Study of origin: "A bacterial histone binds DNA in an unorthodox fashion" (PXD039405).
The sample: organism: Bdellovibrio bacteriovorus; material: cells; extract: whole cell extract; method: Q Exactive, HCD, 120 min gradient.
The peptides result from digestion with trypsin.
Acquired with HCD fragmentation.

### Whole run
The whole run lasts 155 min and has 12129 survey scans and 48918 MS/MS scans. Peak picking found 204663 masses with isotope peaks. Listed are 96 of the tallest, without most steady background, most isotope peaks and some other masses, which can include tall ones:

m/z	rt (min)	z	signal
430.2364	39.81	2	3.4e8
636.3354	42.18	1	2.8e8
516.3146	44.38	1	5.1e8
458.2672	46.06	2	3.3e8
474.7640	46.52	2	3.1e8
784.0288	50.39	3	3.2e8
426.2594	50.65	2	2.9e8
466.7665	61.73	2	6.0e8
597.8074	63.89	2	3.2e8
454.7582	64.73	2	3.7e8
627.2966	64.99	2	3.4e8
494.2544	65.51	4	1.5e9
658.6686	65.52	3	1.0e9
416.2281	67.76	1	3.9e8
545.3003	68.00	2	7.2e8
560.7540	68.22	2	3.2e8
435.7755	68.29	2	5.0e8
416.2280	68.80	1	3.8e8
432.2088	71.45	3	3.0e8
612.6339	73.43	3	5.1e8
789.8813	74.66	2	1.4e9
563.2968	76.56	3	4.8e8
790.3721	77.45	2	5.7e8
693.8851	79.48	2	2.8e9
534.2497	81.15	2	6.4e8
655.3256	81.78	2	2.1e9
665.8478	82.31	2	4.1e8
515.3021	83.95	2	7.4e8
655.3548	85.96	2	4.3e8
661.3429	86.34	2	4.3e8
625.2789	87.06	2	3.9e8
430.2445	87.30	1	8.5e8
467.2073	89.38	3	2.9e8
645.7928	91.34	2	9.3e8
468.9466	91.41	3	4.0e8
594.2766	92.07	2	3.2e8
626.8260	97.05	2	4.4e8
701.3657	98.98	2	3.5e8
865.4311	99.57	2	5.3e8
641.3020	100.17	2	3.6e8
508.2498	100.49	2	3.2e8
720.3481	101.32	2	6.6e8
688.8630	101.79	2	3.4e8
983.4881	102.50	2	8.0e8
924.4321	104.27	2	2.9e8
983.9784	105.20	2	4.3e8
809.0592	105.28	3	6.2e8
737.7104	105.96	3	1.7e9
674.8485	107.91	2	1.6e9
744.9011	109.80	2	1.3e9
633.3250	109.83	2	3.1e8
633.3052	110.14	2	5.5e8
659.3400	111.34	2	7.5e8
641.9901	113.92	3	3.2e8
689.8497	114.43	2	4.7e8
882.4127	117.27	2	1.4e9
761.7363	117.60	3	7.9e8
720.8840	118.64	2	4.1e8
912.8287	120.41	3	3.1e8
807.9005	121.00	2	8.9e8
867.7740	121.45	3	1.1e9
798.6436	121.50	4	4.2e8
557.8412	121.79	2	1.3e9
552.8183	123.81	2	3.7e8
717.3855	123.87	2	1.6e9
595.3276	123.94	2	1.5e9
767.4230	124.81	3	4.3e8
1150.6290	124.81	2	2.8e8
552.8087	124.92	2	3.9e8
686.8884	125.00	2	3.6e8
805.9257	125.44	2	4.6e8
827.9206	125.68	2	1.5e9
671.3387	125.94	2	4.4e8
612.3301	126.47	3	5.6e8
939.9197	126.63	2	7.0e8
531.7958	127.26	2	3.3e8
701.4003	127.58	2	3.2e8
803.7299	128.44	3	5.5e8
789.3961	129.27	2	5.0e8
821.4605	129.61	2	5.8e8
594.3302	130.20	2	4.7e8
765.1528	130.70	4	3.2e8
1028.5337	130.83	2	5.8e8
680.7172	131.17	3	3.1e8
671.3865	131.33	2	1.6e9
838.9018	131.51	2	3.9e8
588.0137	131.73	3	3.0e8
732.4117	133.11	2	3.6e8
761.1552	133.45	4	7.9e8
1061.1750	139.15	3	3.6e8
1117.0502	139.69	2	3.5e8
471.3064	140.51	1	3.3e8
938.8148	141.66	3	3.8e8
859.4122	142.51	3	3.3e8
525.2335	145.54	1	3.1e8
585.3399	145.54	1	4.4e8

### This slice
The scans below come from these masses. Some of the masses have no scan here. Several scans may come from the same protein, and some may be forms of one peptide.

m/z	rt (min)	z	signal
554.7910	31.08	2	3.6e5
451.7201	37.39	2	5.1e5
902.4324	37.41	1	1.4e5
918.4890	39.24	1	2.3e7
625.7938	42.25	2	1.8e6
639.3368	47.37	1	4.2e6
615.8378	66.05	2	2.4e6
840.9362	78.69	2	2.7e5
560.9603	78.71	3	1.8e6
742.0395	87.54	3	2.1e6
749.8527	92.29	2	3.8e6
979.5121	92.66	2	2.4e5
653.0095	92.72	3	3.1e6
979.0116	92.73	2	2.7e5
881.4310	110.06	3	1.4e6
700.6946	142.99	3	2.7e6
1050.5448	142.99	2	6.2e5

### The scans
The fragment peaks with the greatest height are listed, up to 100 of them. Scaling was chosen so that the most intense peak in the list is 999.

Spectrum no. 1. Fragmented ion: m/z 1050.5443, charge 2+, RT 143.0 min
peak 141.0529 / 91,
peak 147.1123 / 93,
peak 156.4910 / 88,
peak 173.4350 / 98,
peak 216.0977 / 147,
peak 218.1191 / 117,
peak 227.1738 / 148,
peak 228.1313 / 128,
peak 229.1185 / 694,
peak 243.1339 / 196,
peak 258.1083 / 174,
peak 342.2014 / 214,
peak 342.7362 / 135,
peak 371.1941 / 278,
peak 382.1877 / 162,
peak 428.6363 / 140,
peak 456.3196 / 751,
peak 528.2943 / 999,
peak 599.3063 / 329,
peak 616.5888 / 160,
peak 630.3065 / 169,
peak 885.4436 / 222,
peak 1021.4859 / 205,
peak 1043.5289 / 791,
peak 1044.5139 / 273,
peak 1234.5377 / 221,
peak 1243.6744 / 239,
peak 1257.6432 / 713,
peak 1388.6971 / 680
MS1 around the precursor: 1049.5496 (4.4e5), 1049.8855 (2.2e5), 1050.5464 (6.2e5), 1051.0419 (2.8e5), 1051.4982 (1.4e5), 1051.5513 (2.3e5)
Fragment annotation: y1 +K at 147.11, y4 +PHF at 528.29, y7 +LDE at 885.44, y9 +AS at 1043.53, y11 +TI at 1257.64, y12 +M at 1388.70, b2 +DL at 229.12, b3 +I at 342.20, b5 +EQ at 599.31, int LI at 227.17, int IE at 243.13, int EQ at 258.11, int IEQ at 371.19, int PHF at 382.19
Peptide candidates: {"DLIEQLMTIASLDEPHFK": "90%"}

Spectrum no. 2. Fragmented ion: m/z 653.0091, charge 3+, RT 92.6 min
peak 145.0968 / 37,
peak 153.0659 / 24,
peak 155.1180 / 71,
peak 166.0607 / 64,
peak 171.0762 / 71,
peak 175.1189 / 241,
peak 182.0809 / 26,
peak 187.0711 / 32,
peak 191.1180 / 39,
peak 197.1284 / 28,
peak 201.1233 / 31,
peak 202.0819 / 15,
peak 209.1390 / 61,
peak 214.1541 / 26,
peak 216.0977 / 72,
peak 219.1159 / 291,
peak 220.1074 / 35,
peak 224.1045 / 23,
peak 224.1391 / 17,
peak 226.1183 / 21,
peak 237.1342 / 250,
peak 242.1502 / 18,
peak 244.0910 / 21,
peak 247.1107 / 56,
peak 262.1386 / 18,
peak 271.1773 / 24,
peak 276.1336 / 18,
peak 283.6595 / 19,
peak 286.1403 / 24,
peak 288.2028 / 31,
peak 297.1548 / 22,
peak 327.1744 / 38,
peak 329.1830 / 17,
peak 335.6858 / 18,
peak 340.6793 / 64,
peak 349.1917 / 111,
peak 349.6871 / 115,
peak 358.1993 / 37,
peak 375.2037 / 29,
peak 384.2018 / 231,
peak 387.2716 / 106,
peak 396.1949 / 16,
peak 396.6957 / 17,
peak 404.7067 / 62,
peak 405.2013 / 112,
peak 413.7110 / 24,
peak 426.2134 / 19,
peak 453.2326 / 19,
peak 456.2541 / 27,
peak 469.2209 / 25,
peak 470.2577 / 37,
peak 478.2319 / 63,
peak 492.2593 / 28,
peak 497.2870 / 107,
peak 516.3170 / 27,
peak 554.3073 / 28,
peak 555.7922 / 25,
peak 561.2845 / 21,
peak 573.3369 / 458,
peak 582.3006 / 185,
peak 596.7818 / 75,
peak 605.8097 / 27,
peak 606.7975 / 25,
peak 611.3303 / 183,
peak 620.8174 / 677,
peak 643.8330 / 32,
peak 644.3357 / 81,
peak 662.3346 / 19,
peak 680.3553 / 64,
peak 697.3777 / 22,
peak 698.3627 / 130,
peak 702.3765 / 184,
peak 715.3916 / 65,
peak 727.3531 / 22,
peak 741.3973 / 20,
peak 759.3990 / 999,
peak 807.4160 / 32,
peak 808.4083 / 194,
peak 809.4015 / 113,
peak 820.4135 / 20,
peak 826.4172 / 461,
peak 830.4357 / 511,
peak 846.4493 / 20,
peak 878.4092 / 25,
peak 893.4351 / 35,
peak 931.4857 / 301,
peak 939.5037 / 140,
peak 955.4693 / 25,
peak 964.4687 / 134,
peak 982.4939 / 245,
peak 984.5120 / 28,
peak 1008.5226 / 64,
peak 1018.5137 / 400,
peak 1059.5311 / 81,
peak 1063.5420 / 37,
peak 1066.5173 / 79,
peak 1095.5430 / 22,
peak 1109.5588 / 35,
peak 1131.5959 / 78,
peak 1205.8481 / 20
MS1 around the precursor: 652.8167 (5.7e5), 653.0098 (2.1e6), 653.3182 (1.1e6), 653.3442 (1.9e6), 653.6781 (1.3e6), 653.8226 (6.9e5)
Fragment annotation: y1 +R at 175.12, y2 +L at 288.20, y3 +V at 387.27, y4 +E at 516.32, y5 +G at 573.34, y6 +E at 702.38, y7 +G at 759.40, y8 +A at 830.44, y9 +T at 931.49, y10 +S at 1018.51, y11 +L at 1131.60, b2 +VH at 237.13, b3 +F at 384.20, b4 +L at 497.29, b5 +N at 611.33, b6 +S at 698.36, b6 2+ at 349.69, b7 +Q at 826.42, b7 2+ at 413.71, b8 +L at 939.50, b8 2+ at 470.26, y2-NH3 at 271.18, y7-H2O at 741.40, b6-H2O at 680.36, b6-H2O 2+ at 340.68, b7-H2O at 808.41, b7-NH3 at 809.40, b7-H2O 2+ at 404.71, b7-NH3 2+ at 405.20, b9-H2O at 1008.52, a2 at 209.14, int GE at 187.07, int LS at 201.12, int NS at 202.08, int QL-CO at 214.15, int SQ at 216.10, int QL at 242.15, int GEG at 244.09, int GEV at 286.14, int SQL at 329.18, int FLN at 375.20
Peptide candidates: {"VHFLNSQLSTAGEGEVLR": "99%"}

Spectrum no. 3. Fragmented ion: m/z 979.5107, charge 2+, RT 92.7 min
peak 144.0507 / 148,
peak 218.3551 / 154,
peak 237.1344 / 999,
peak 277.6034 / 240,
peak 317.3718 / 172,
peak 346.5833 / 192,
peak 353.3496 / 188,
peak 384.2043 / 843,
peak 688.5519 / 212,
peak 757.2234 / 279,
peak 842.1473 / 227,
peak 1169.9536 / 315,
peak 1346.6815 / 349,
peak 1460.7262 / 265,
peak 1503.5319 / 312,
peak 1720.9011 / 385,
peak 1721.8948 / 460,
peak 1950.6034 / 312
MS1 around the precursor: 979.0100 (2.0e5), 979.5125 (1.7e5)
Fragment annotation: y13 at 1346.68, y14 +N at 1460.73, y16 +FL at 1720.90, b2 +VH at 237.13, b3 +F at 384.20, y16 13C at 1721.89
Peptide candidates: {"VHFLNSQLSTAGEGEVLR via the M+1 peak": "60%"}

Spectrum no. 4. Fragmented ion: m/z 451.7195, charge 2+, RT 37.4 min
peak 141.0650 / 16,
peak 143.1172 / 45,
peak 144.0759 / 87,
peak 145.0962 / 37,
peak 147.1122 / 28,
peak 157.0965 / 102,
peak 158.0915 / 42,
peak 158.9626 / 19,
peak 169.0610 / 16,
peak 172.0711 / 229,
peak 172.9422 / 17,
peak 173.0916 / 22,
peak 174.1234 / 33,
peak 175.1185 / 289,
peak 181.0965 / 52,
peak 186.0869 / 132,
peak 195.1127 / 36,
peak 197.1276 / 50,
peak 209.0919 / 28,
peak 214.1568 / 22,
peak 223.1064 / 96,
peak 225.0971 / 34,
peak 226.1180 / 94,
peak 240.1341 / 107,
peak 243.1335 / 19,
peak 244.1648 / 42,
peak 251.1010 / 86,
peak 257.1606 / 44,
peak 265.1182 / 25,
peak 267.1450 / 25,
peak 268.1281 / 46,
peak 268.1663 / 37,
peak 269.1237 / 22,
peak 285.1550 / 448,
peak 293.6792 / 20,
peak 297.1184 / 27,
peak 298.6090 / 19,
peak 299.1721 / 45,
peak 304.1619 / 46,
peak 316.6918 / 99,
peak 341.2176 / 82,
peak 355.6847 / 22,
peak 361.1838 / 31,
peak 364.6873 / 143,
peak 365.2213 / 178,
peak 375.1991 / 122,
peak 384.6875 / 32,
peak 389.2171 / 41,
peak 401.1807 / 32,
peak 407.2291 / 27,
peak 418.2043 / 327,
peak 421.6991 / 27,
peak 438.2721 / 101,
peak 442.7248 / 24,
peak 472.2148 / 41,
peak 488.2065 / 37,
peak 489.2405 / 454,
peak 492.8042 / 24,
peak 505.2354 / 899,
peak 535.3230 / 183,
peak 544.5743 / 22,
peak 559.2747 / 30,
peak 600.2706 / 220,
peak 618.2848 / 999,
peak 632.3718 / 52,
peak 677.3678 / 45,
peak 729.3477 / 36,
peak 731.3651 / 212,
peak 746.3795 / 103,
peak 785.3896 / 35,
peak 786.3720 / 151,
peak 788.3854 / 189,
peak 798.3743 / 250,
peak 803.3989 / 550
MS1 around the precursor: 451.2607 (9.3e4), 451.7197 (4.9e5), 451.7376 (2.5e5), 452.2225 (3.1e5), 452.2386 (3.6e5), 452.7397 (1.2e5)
Fragment annotation: y1 +R at 175.12, y2 +E at 304.16, y3 +A at 375.20, y4 +N at 489.24, y5 +E at 618.28, y6 +L at 731.37, y7 +G at 788.39, b2 +NG at 172.07, b3 +L at 285.16, y1-NH3 at 158.09, y4-NH3 at 472.21, y5-H2O at 600.27, b3-H2O at 267.15, b3-NH3 at 268.13, a2 at 144.08, a3 at 257.16, int NA at 186.09, int LE at 243.13
Peptide candidates: {"NGLENAER": "99%"}
Probably co-isolated: VGQLSGGER, charge 2, m/z 451.74; its peaks: b2 at 157.10, y3 at 361.18, y4 at 418.20, y5 at 505.24, y7 at 746.38, y8 at 803.40

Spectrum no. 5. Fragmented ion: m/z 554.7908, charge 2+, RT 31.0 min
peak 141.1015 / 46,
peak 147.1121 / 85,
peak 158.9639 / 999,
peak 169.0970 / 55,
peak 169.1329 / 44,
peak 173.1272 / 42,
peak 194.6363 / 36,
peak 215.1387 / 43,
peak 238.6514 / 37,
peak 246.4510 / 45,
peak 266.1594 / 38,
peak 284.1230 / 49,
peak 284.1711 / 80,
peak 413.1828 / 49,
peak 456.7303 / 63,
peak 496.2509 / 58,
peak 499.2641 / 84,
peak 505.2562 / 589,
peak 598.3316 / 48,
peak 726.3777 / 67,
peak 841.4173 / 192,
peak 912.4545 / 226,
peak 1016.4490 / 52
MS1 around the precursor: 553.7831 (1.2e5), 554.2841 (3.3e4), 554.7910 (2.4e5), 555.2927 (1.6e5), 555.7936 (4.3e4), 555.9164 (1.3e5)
Fragment annotation: y1 +K at 147.11, y2 +H at 284.17, y4 +SQ at 499.26, y5 +V at 598.33, y7 +DQ at 841.42, y8 +A at 912.45, y8 2+ at 456.73, y9 2+ +P at 505.26, y2-H2O at 266.16, y9-H2O 2+ at 496.25, a2 at 169.13, int PA-CO at 141.10, int PA at 169.10, int PAD at 284.12
Peptide candidates: {"VPADQVSQHK": "99%"}

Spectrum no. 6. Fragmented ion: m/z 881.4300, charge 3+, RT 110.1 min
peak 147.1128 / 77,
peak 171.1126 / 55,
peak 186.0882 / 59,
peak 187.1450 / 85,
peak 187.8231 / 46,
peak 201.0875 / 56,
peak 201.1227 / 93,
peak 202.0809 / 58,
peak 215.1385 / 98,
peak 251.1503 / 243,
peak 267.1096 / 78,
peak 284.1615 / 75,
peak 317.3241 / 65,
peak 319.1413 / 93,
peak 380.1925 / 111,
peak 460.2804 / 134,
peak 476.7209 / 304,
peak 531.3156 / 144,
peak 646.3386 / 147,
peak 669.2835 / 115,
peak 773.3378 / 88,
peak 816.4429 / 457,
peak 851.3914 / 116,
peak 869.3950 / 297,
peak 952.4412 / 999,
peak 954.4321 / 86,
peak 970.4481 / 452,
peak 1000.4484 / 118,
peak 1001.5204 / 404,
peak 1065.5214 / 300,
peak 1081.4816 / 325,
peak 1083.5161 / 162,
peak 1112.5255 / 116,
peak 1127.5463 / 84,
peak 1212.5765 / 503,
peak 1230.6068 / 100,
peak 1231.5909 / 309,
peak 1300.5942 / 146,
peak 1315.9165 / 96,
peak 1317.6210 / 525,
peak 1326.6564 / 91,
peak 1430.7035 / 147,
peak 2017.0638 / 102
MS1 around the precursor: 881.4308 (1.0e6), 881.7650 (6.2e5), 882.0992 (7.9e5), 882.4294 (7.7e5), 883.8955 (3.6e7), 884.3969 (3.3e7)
Fragment annotation: y1 +K at 147.11, y4 +EAL at 460.28, y5 +A at 531.32, y6 +D at 646.34, y8 +GL at 816.44, y10 +GQ at 1001.52, y12 +DN at 1230.61, y13 +S at 1317.62, y14 +I at 1430.70, b2 +IH at 251.15, b3 +E at 380.19, b6 +SSD at 669.28, b8 +SL at 869.40, b9 +T at 970.45, b10 +I at 1083.52, b11 +E at 1212.58, y13-NH3 at 1300.59, b8-H2O at 851.39, b9-H2O at 952.44, b9-H2O 2+ at 476.72, b10-H2O at 1065.52, int GL at 171.11, int GQ at 186.09, int LT-CO at 187.15, int AE at 201.09, int SL at 201.12, int LT at 215.14, int HE at 267.11
Peptide candidates: {"IHESSDSLTIEISDNGQGLDAEALK": "99%"}

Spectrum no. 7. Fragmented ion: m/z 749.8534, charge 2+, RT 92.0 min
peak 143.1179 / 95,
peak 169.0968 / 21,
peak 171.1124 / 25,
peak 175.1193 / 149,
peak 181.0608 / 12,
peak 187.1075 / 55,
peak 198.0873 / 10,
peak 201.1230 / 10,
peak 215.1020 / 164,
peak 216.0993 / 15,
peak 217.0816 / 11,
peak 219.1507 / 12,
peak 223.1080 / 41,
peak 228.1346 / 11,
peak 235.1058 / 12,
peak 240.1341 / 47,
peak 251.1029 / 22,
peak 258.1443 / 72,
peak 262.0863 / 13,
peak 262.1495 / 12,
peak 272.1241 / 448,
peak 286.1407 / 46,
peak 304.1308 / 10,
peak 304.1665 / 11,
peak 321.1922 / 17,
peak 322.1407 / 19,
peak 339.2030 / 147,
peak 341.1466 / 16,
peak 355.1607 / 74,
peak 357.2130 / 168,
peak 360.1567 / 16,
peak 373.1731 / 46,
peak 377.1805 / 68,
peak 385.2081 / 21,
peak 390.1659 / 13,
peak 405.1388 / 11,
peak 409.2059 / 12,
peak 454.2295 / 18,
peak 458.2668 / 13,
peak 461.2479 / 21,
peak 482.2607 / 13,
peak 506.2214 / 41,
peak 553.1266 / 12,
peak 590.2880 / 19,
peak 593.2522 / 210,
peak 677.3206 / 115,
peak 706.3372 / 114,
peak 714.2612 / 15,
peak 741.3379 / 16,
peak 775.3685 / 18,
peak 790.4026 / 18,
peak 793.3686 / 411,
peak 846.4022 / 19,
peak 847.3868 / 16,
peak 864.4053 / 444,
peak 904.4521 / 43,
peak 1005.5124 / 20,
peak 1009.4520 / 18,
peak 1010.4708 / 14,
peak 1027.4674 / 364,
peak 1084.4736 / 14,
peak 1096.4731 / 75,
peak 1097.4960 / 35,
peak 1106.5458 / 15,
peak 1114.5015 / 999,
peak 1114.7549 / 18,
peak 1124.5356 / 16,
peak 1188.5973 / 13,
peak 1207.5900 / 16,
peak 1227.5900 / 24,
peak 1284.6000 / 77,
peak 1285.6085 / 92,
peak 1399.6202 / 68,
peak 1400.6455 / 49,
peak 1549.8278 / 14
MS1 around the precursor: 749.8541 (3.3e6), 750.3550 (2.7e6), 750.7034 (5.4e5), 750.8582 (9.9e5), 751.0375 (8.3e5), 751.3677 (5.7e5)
Fragment annotation: y1 +R at 175.12, y3 +SD at 377.18, y4 +E at 506.22, y5 +S at 593.25, y8 +ASL at 864.41, y9 +Y at 1027.47, y10 +S at 1114.50, y11 +I at 1227.59, y12 +G at 1284.60, y13 +D at 1399.62, b2 +VD at 215.10, b3 +G at 272.12, b4 +I at 385.21, b7 +SYA at 706.34, b8 +S at 793.37, y3-NH3 at 360.16, y8-H2O at 846.40, y8-NH3 at 847.39, y9-H2O at 1009.45, b5-H2O at 454.23, b8-H2O at 775.37, a2 at 187.11, a4 at 357.21, parent-NH3 2+ at 741.34, int GI-CO at 143.12, int GI at 171.11, int IS at 201.12, int SE at 217.08, int SY-CO at 223.11, int YA at 235.11, int GIS-H2O at 240.13, int SY at 251.10, int GIS at 258.14, int DGI at 286.14, int SYA-H2O at 304.13, int SYA at 322.14, int DGIS at 373.17, y12 13C at 1285.61
Peptide candidates: {"VDGISYASLSESDR": "99%"}

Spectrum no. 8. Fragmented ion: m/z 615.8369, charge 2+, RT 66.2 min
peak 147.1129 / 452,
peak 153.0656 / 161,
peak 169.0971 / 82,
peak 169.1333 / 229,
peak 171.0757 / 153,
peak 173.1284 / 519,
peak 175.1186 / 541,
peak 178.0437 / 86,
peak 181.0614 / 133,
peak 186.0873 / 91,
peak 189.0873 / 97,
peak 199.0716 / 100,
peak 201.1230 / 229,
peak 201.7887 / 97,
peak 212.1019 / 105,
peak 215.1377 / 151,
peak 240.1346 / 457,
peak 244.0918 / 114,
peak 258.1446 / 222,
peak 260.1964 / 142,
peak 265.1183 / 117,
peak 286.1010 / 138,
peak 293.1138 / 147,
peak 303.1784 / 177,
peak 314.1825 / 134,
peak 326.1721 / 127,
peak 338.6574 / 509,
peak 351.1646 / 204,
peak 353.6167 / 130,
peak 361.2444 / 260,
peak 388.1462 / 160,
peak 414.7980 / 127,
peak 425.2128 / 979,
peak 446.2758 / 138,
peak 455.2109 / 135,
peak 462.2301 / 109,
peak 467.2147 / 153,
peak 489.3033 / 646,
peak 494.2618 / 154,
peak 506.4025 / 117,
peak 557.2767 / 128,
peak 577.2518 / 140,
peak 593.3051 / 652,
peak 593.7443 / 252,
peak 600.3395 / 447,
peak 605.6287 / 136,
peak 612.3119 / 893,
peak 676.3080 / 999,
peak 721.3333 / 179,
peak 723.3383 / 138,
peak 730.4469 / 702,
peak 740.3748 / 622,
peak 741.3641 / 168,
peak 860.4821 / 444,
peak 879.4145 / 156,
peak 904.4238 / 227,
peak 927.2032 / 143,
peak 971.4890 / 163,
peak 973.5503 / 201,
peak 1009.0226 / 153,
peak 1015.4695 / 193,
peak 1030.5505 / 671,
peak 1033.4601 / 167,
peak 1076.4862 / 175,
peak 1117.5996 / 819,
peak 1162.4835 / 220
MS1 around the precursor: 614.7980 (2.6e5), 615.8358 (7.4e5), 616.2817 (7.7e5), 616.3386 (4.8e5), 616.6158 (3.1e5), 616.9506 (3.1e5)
Fragment annotation: y1 +K at 147.11, y2 +L at 260.20, y3 +T at 361.24, y5 +GA at 489.30, y7 +IQ at 730.45, y10 +GNE at 1030.55, y11 +S at 1117.60, b2 +LS at 201.12, b3 +G at 258.14, b10 at 971.49, y6-NH3 at 600.34, b3-H2O at 240.13, a2 at 173.13, int SGNE at 388.15
Peptide candidates: {"LSGNEIQGATLK": "99%"}

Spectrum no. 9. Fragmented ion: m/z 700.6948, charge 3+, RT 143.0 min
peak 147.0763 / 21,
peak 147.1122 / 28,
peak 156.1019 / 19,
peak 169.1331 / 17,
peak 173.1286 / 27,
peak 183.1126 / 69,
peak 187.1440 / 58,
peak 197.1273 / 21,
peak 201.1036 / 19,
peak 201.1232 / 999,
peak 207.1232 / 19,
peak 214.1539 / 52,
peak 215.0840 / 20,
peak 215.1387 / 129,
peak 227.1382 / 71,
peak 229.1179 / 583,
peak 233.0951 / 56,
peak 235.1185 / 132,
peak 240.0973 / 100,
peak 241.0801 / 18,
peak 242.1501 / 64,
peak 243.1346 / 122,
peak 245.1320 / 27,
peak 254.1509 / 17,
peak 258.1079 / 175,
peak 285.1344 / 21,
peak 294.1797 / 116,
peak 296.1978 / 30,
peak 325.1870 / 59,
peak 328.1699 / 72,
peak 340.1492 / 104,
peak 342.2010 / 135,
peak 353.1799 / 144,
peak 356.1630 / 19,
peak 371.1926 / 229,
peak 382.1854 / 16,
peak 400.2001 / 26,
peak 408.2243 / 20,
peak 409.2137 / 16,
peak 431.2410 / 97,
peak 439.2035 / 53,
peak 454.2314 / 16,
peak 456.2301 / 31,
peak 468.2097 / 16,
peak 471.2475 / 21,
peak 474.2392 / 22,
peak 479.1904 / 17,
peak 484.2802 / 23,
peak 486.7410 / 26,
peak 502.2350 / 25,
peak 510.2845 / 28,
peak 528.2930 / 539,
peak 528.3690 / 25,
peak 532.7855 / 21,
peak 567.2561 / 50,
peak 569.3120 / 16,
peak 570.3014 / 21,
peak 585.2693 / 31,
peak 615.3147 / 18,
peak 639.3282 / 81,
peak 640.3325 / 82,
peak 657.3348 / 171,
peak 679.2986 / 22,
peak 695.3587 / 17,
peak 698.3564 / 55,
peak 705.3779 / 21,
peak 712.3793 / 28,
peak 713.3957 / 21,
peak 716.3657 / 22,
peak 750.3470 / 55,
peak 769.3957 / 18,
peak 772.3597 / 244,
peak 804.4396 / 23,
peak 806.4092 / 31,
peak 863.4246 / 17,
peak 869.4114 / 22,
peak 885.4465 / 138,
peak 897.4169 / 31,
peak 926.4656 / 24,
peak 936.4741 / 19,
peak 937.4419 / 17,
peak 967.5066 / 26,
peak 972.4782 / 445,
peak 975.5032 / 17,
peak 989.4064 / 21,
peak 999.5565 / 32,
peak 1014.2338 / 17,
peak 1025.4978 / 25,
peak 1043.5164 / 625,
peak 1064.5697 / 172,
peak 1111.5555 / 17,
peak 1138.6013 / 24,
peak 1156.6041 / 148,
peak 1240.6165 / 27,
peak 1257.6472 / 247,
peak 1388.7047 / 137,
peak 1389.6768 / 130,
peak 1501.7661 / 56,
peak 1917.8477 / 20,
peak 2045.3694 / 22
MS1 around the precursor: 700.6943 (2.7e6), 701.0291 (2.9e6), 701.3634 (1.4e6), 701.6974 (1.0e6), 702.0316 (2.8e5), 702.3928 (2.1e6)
Same neutral mass as scan 1, at another charge and at about the same time. Recurring here: that scan's b2, b3, y1, y4, y7, y9, y11 and y12.
Fragment annotation: y1 +K at 147.11, y2 +F at 294.18, y3 +H at 431.24, y4 +P at 528.29, y5 +E at 657.33, y6 +D at 772.36, y7 +L at 885.45, y8 +S at 972.48, y8 2+ at 486.74, y9 +A at 1043.52, y10 +I at 1156.60, y11 +T at 1257.65, y12 +M at 1388.70, y13 +L at 1501.77, y16 2+ +IEQ at 936.47, b2 +DL at 229.12, b3 +I at 342.20, b4 +E at 471.25, b6 +QL at 712.38, y4-H2O at 510.28, y5-H2O at 639.33, y9-H2O at 1025.50, y10-H2O at 1138.60, y11-NH3 at 1240.62, y14-H2O 2+ at 806.41, b6-NH3 at 695.36, b8-H2O at 926.47, b10-NH3 at 1111.56, a2 at 201.12, int TI-CO at 187.14, int TI-H2O at 197.13, int PH-CO at 207.12, int QL-CO at 214.15, int MT-H2O at 215.08, int TI at 215.14, int MT at 233.10, int PH at 235.12, int EQ-H2O at 240.10, int QL at 242.15, int IE at 243.13, int LM at 245.13, int EQ at 258.11, int HF at 285.13, int IEQ-H2O at 353.18, int IEQ at 371.19, int PHF at 382.19, int QLMT at 474.24, int DEPH at 479.19, int EQLM at 502.24
Peptide candidates: {"DLIEQLMTIASLDEPHFK": "99%"}

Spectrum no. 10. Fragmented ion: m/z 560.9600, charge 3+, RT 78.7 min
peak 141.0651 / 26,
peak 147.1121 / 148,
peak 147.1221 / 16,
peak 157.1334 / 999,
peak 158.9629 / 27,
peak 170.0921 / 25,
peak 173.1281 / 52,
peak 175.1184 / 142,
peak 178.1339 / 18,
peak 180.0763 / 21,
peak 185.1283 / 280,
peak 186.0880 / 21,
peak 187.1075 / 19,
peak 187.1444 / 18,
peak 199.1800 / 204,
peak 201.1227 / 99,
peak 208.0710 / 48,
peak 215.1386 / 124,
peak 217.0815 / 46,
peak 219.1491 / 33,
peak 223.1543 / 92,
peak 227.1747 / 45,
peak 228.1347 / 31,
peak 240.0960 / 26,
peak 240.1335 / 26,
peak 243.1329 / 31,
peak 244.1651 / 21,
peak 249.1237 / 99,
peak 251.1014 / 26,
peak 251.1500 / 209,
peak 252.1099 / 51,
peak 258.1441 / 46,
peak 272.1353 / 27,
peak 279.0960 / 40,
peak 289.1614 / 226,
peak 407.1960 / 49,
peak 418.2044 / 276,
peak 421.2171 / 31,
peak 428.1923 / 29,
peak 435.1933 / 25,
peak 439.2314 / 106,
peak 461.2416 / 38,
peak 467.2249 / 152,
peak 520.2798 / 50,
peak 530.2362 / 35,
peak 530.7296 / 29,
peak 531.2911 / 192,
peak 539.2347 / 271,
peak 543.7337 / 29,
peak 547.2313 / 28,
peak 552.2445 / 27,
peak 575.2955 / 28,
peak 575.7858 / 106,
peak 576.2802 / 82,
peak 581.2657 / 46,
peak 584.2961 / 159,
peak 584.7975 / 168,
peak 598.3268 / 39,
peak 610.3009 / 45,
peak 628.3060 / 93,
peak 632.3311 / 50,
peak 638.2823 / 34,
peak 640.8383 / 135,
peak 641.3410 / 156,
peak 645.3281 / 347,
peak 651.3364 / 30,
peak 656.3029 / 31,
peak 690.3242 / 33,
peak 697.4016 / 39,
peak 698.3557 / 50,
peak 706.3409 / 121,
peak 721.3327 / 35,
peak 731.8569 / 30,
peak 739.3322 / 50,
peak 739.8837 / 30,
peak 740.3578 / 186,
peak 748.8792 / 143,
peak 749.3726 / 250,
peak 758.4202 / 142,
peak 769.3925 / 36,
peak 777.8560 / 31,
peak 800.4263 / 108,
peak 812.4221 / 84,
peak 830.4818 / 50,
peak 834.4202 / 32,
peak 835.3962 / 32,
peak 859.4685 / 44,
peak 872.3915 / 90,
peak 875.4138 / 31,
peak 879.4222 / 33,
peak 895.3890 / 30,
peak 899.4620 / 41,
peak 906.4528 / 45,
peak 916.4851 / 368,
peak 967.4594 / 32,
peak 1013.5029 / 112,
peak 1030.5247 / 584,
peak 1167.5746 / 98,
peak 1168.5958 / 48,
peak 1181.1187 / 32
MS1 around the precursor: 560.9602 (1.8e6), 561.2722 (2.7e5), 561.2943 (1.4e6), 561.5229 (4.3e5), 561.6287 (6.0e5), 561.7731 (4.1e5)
Fragment annotation: y1 +R at 175.12, y2 +N at 289.16, y3 +E at 418.20, y4 +I at 531.29, y5 +N at 645.33, y6 +L at 758.42, y7 +T at 859.47, y8 +G at 916.49, y9 +N at 1030.52, y10 +H at 1167.57, y10 2+ at 584.30, y11 2+ +L at 640.84, y12 2+ +D at 698.36, y13 2+ +T at 748.88, b2 +AI at 185.13, b6 at 651.34, b11 2+ at 575.79, b12 2+ +I at 632.33, y2-NH3 at 272.14, y5-NH3 at 628.31, y8-NH3 at 899.46, y9-NH3 at 1013.50, y10-H2O 2+ at 575.30, y13-H2O 2+ at 739.88, y13-NH3 2+ at 740.36, a2 at 157.13, int IT-CO at 187.14, int IT at 215.14, int TD at 217.08, int LH-CO at 223.15, int LN at 228.13, int IE at 243.13, int LH at 251.15, int HN at 252.11, int TDLH at 467.22, y10 2+ 13C at 584.80, y11 2+ 13C at 641.34
Peptide candidates: {"AITDLHNGTLNIENR": "99%"}

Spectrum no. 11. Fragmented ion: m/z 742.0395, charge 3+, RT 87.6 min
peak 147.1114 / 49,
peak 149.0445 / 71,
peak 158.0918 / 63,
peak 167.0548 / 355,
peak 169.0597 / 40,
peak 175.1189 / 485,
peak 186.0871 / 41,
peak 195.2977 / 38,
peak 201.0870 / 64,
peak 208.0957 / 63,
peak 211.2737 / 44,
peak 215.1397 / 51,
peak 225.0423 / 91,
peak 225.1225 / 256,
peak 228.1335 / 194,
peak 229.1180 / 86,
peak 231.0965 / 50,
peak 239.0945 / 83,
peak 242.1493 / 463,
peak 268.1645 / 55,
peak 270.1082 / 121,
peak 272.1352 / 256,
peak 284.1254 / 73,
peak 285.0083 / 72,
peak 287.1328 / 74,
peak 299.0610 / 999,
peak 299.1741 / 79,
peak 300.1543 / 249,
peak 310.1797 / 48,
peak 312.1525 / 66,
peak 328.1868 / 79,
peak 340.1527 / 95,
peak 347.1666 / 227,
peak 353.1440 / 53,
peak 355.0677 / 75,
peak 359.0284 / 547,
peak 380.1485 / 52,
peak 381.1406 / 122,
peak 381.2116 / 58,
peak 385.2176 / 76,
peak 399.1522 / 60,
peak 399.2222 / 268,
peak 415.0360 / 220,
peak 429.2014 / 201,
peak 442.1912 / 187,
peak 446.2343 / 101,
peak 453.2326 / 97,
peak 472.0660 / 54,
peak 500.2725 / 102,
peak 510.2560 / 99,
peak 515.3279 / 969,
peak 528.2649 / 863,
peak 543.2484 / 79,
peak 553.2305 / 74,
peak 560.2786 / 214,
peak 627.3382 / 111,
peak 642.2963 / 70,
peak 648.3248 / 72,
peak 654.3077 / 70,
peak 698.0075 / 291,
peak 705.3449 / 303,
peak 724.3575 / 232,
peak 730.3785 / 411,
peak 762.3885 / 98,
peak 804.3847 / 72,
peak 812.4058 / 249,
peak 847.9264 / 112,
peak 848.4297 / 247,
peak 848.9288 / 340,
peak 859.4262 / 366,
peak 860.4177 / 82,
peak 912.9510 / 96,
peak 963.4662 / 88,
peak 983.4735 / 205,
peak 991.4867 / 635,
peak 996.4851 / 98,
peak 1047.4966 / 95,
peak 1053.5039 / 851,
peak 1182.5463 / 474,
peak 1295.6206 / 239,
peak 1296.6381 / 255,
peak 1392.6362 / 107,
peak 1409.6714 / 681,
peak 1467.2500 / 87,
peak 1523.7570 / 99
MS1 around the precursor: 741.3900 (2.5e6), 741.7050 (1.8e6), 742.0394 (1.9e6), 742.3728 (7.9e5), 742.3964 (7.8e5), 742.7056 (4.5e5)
Fragment annotation: y1 +R at 175.12, y3 +GD at 347.17, y4 +V at 446.23, y5 +N at 560.28, y7 +GL at 730.38, y8 +E at 859.43, y9 +H at 996.49, y10 +G at 1053.50, y11 +E at 1182.55, y12 +L at 1295.62, y12 2+ at 648.32, y13 +N at 1409.67, y13 2+ at 705.34, y15 2+ +TI at 812.41, y16 2+ +A at 847.93, y19 2+ +GTE at 991.49, b2 +IQ at 242.15, b3 +G at 299.17, y1-NH3 at 158.09, y2-H2O at 272.14, y5-NH3 at 543.25, y13-NH3 at 1392.64, b2-NH3 at 225.12, int QG at 186.09, int EA at 201.09, int TI at 215.14, int IN at 228.13, int TE at 231.10, int QGT at 287.13, int LEG at 300.15, y16 2+ 13C at 848.43, y16 2+ 13C2 at 848.93
Peptide candidates: {"IQGTEATINLEGHEGLNVGDR via the M+1 peak": "99%"}

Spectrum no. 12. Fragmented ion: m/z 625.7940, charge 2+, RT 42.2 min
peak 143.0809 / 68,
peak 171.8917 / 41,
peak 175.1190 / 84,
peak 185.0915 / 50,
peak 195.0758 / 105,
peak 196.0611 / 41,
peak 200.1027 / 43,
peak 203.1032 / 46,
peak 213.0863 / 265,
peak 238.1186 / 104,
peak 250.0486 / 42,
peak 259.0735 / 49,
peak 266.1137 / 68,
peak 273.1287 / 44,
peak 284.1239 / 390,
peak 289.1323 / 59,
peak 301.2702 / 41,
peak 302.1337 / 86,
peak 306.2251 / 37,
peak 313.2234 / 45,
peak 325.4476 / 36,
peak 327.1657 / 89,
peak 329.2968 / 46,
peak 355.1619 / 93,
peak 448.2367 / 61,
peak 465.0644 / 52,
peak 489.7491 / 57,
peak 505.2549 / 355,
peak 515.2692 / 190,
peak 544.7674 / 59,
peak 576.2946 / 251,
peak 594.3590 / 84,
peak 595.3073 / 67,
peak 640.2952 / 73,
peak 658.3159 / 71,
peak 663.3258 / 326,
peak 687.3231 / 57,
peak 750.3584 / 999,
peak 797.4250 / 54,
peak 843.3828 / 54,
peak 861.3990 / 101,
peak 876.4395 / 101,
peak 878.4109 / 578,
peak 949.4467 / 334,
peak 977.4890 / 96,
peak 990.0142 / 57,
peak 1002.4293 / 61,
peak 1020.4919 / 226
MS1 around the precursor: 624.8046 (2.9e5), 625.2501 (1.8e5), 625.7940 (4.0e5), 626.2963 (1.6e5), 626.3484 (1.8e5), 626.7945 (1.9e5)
Fragment annotation: y1 +R at 175.12, y4 +AAM at 448.24, y5 +G at 505.25, y6 +A at 576.29, y7 +S at 663.33, y8 +S at 750.36, y9 +Q at 878.41, y10 +A at 949.45, y11 +A at 1020.49, b3 +ETA at 302.13, y2-NH3 at 289.13, y9-NH3 at 861.40, b2-H2O at 213.09, b3-H2O at 284.12, b4-H2O at 355.16, a2 at 203.10, int AA at 143.08, int AQ at 200.10
Peptide candidates: {"ETAAQSSAGAAMR": "99%"}

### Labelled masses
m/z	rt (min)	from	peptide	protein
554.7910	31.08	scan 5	VPADQVSQHK	kdpD
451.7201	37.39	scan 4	NGLENAER	kdpD
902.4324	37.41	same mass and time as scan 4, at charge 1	NGLENAER	kdpD
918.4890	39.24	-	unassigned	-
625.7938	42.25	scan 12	ETAAQSSAGAAMR	Uncharacterized protein (Q6MP98)
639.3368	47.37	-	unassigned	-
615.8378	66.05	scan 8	LSGNEIQGATLK	kdpD
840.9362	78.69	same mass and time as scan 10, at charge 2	AITDLHNGTLNIENR	kdpD
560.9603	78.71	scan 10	AITDLHNGTLNIENR	kdpD
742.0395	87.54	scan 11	IQGTEATINLEGHEGLNVGDR via the M+1 peak	Uncharacterized protein (Q6MP98)
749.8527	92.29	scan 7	VDGISYASLSESDR	Uncharacterized protein (Q6MP98)
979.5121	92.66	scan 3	VHFLNSQLSTAGEGEVLR via the M+1 peak (uncertain)	Uncharacterized protein (Q6MP98), if the peptide is right
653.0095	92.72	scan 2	VHFLNSQLSTAGEGEVLR	Uncharacterized protein (Q6MP98)
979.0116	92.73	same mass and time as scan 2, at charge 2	VHFLNSQLSTAGEGEVLR	Uncharacterized protein (Q6MP98)
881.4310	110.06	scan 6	IHESSDSLTIEISDNGQGLDAEALK	kdpD
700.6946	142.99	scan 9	DLIEQLMTIASLDEPHFK	kdpD
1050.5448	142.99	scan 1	DLIEQLMTIASLDEPHFK	kdpD

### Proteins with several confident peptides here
- Scans 1, 4, 5, 6, 8, 9 and 10: 6 peptides of histidine kinase (kdpD, Q6MLZ7). These scans cover residues 58-67, 342-359, 410-417, 427-451 and 481-507 of its 514 residues.
- Scans 2, 7, 11 and 12: 4 peptides of Uncharacterized protein (Bd0962, Q6MP98). These scans cover residues 23-61 and 96-122 of its 266 residues. Scan 3 may belong here too.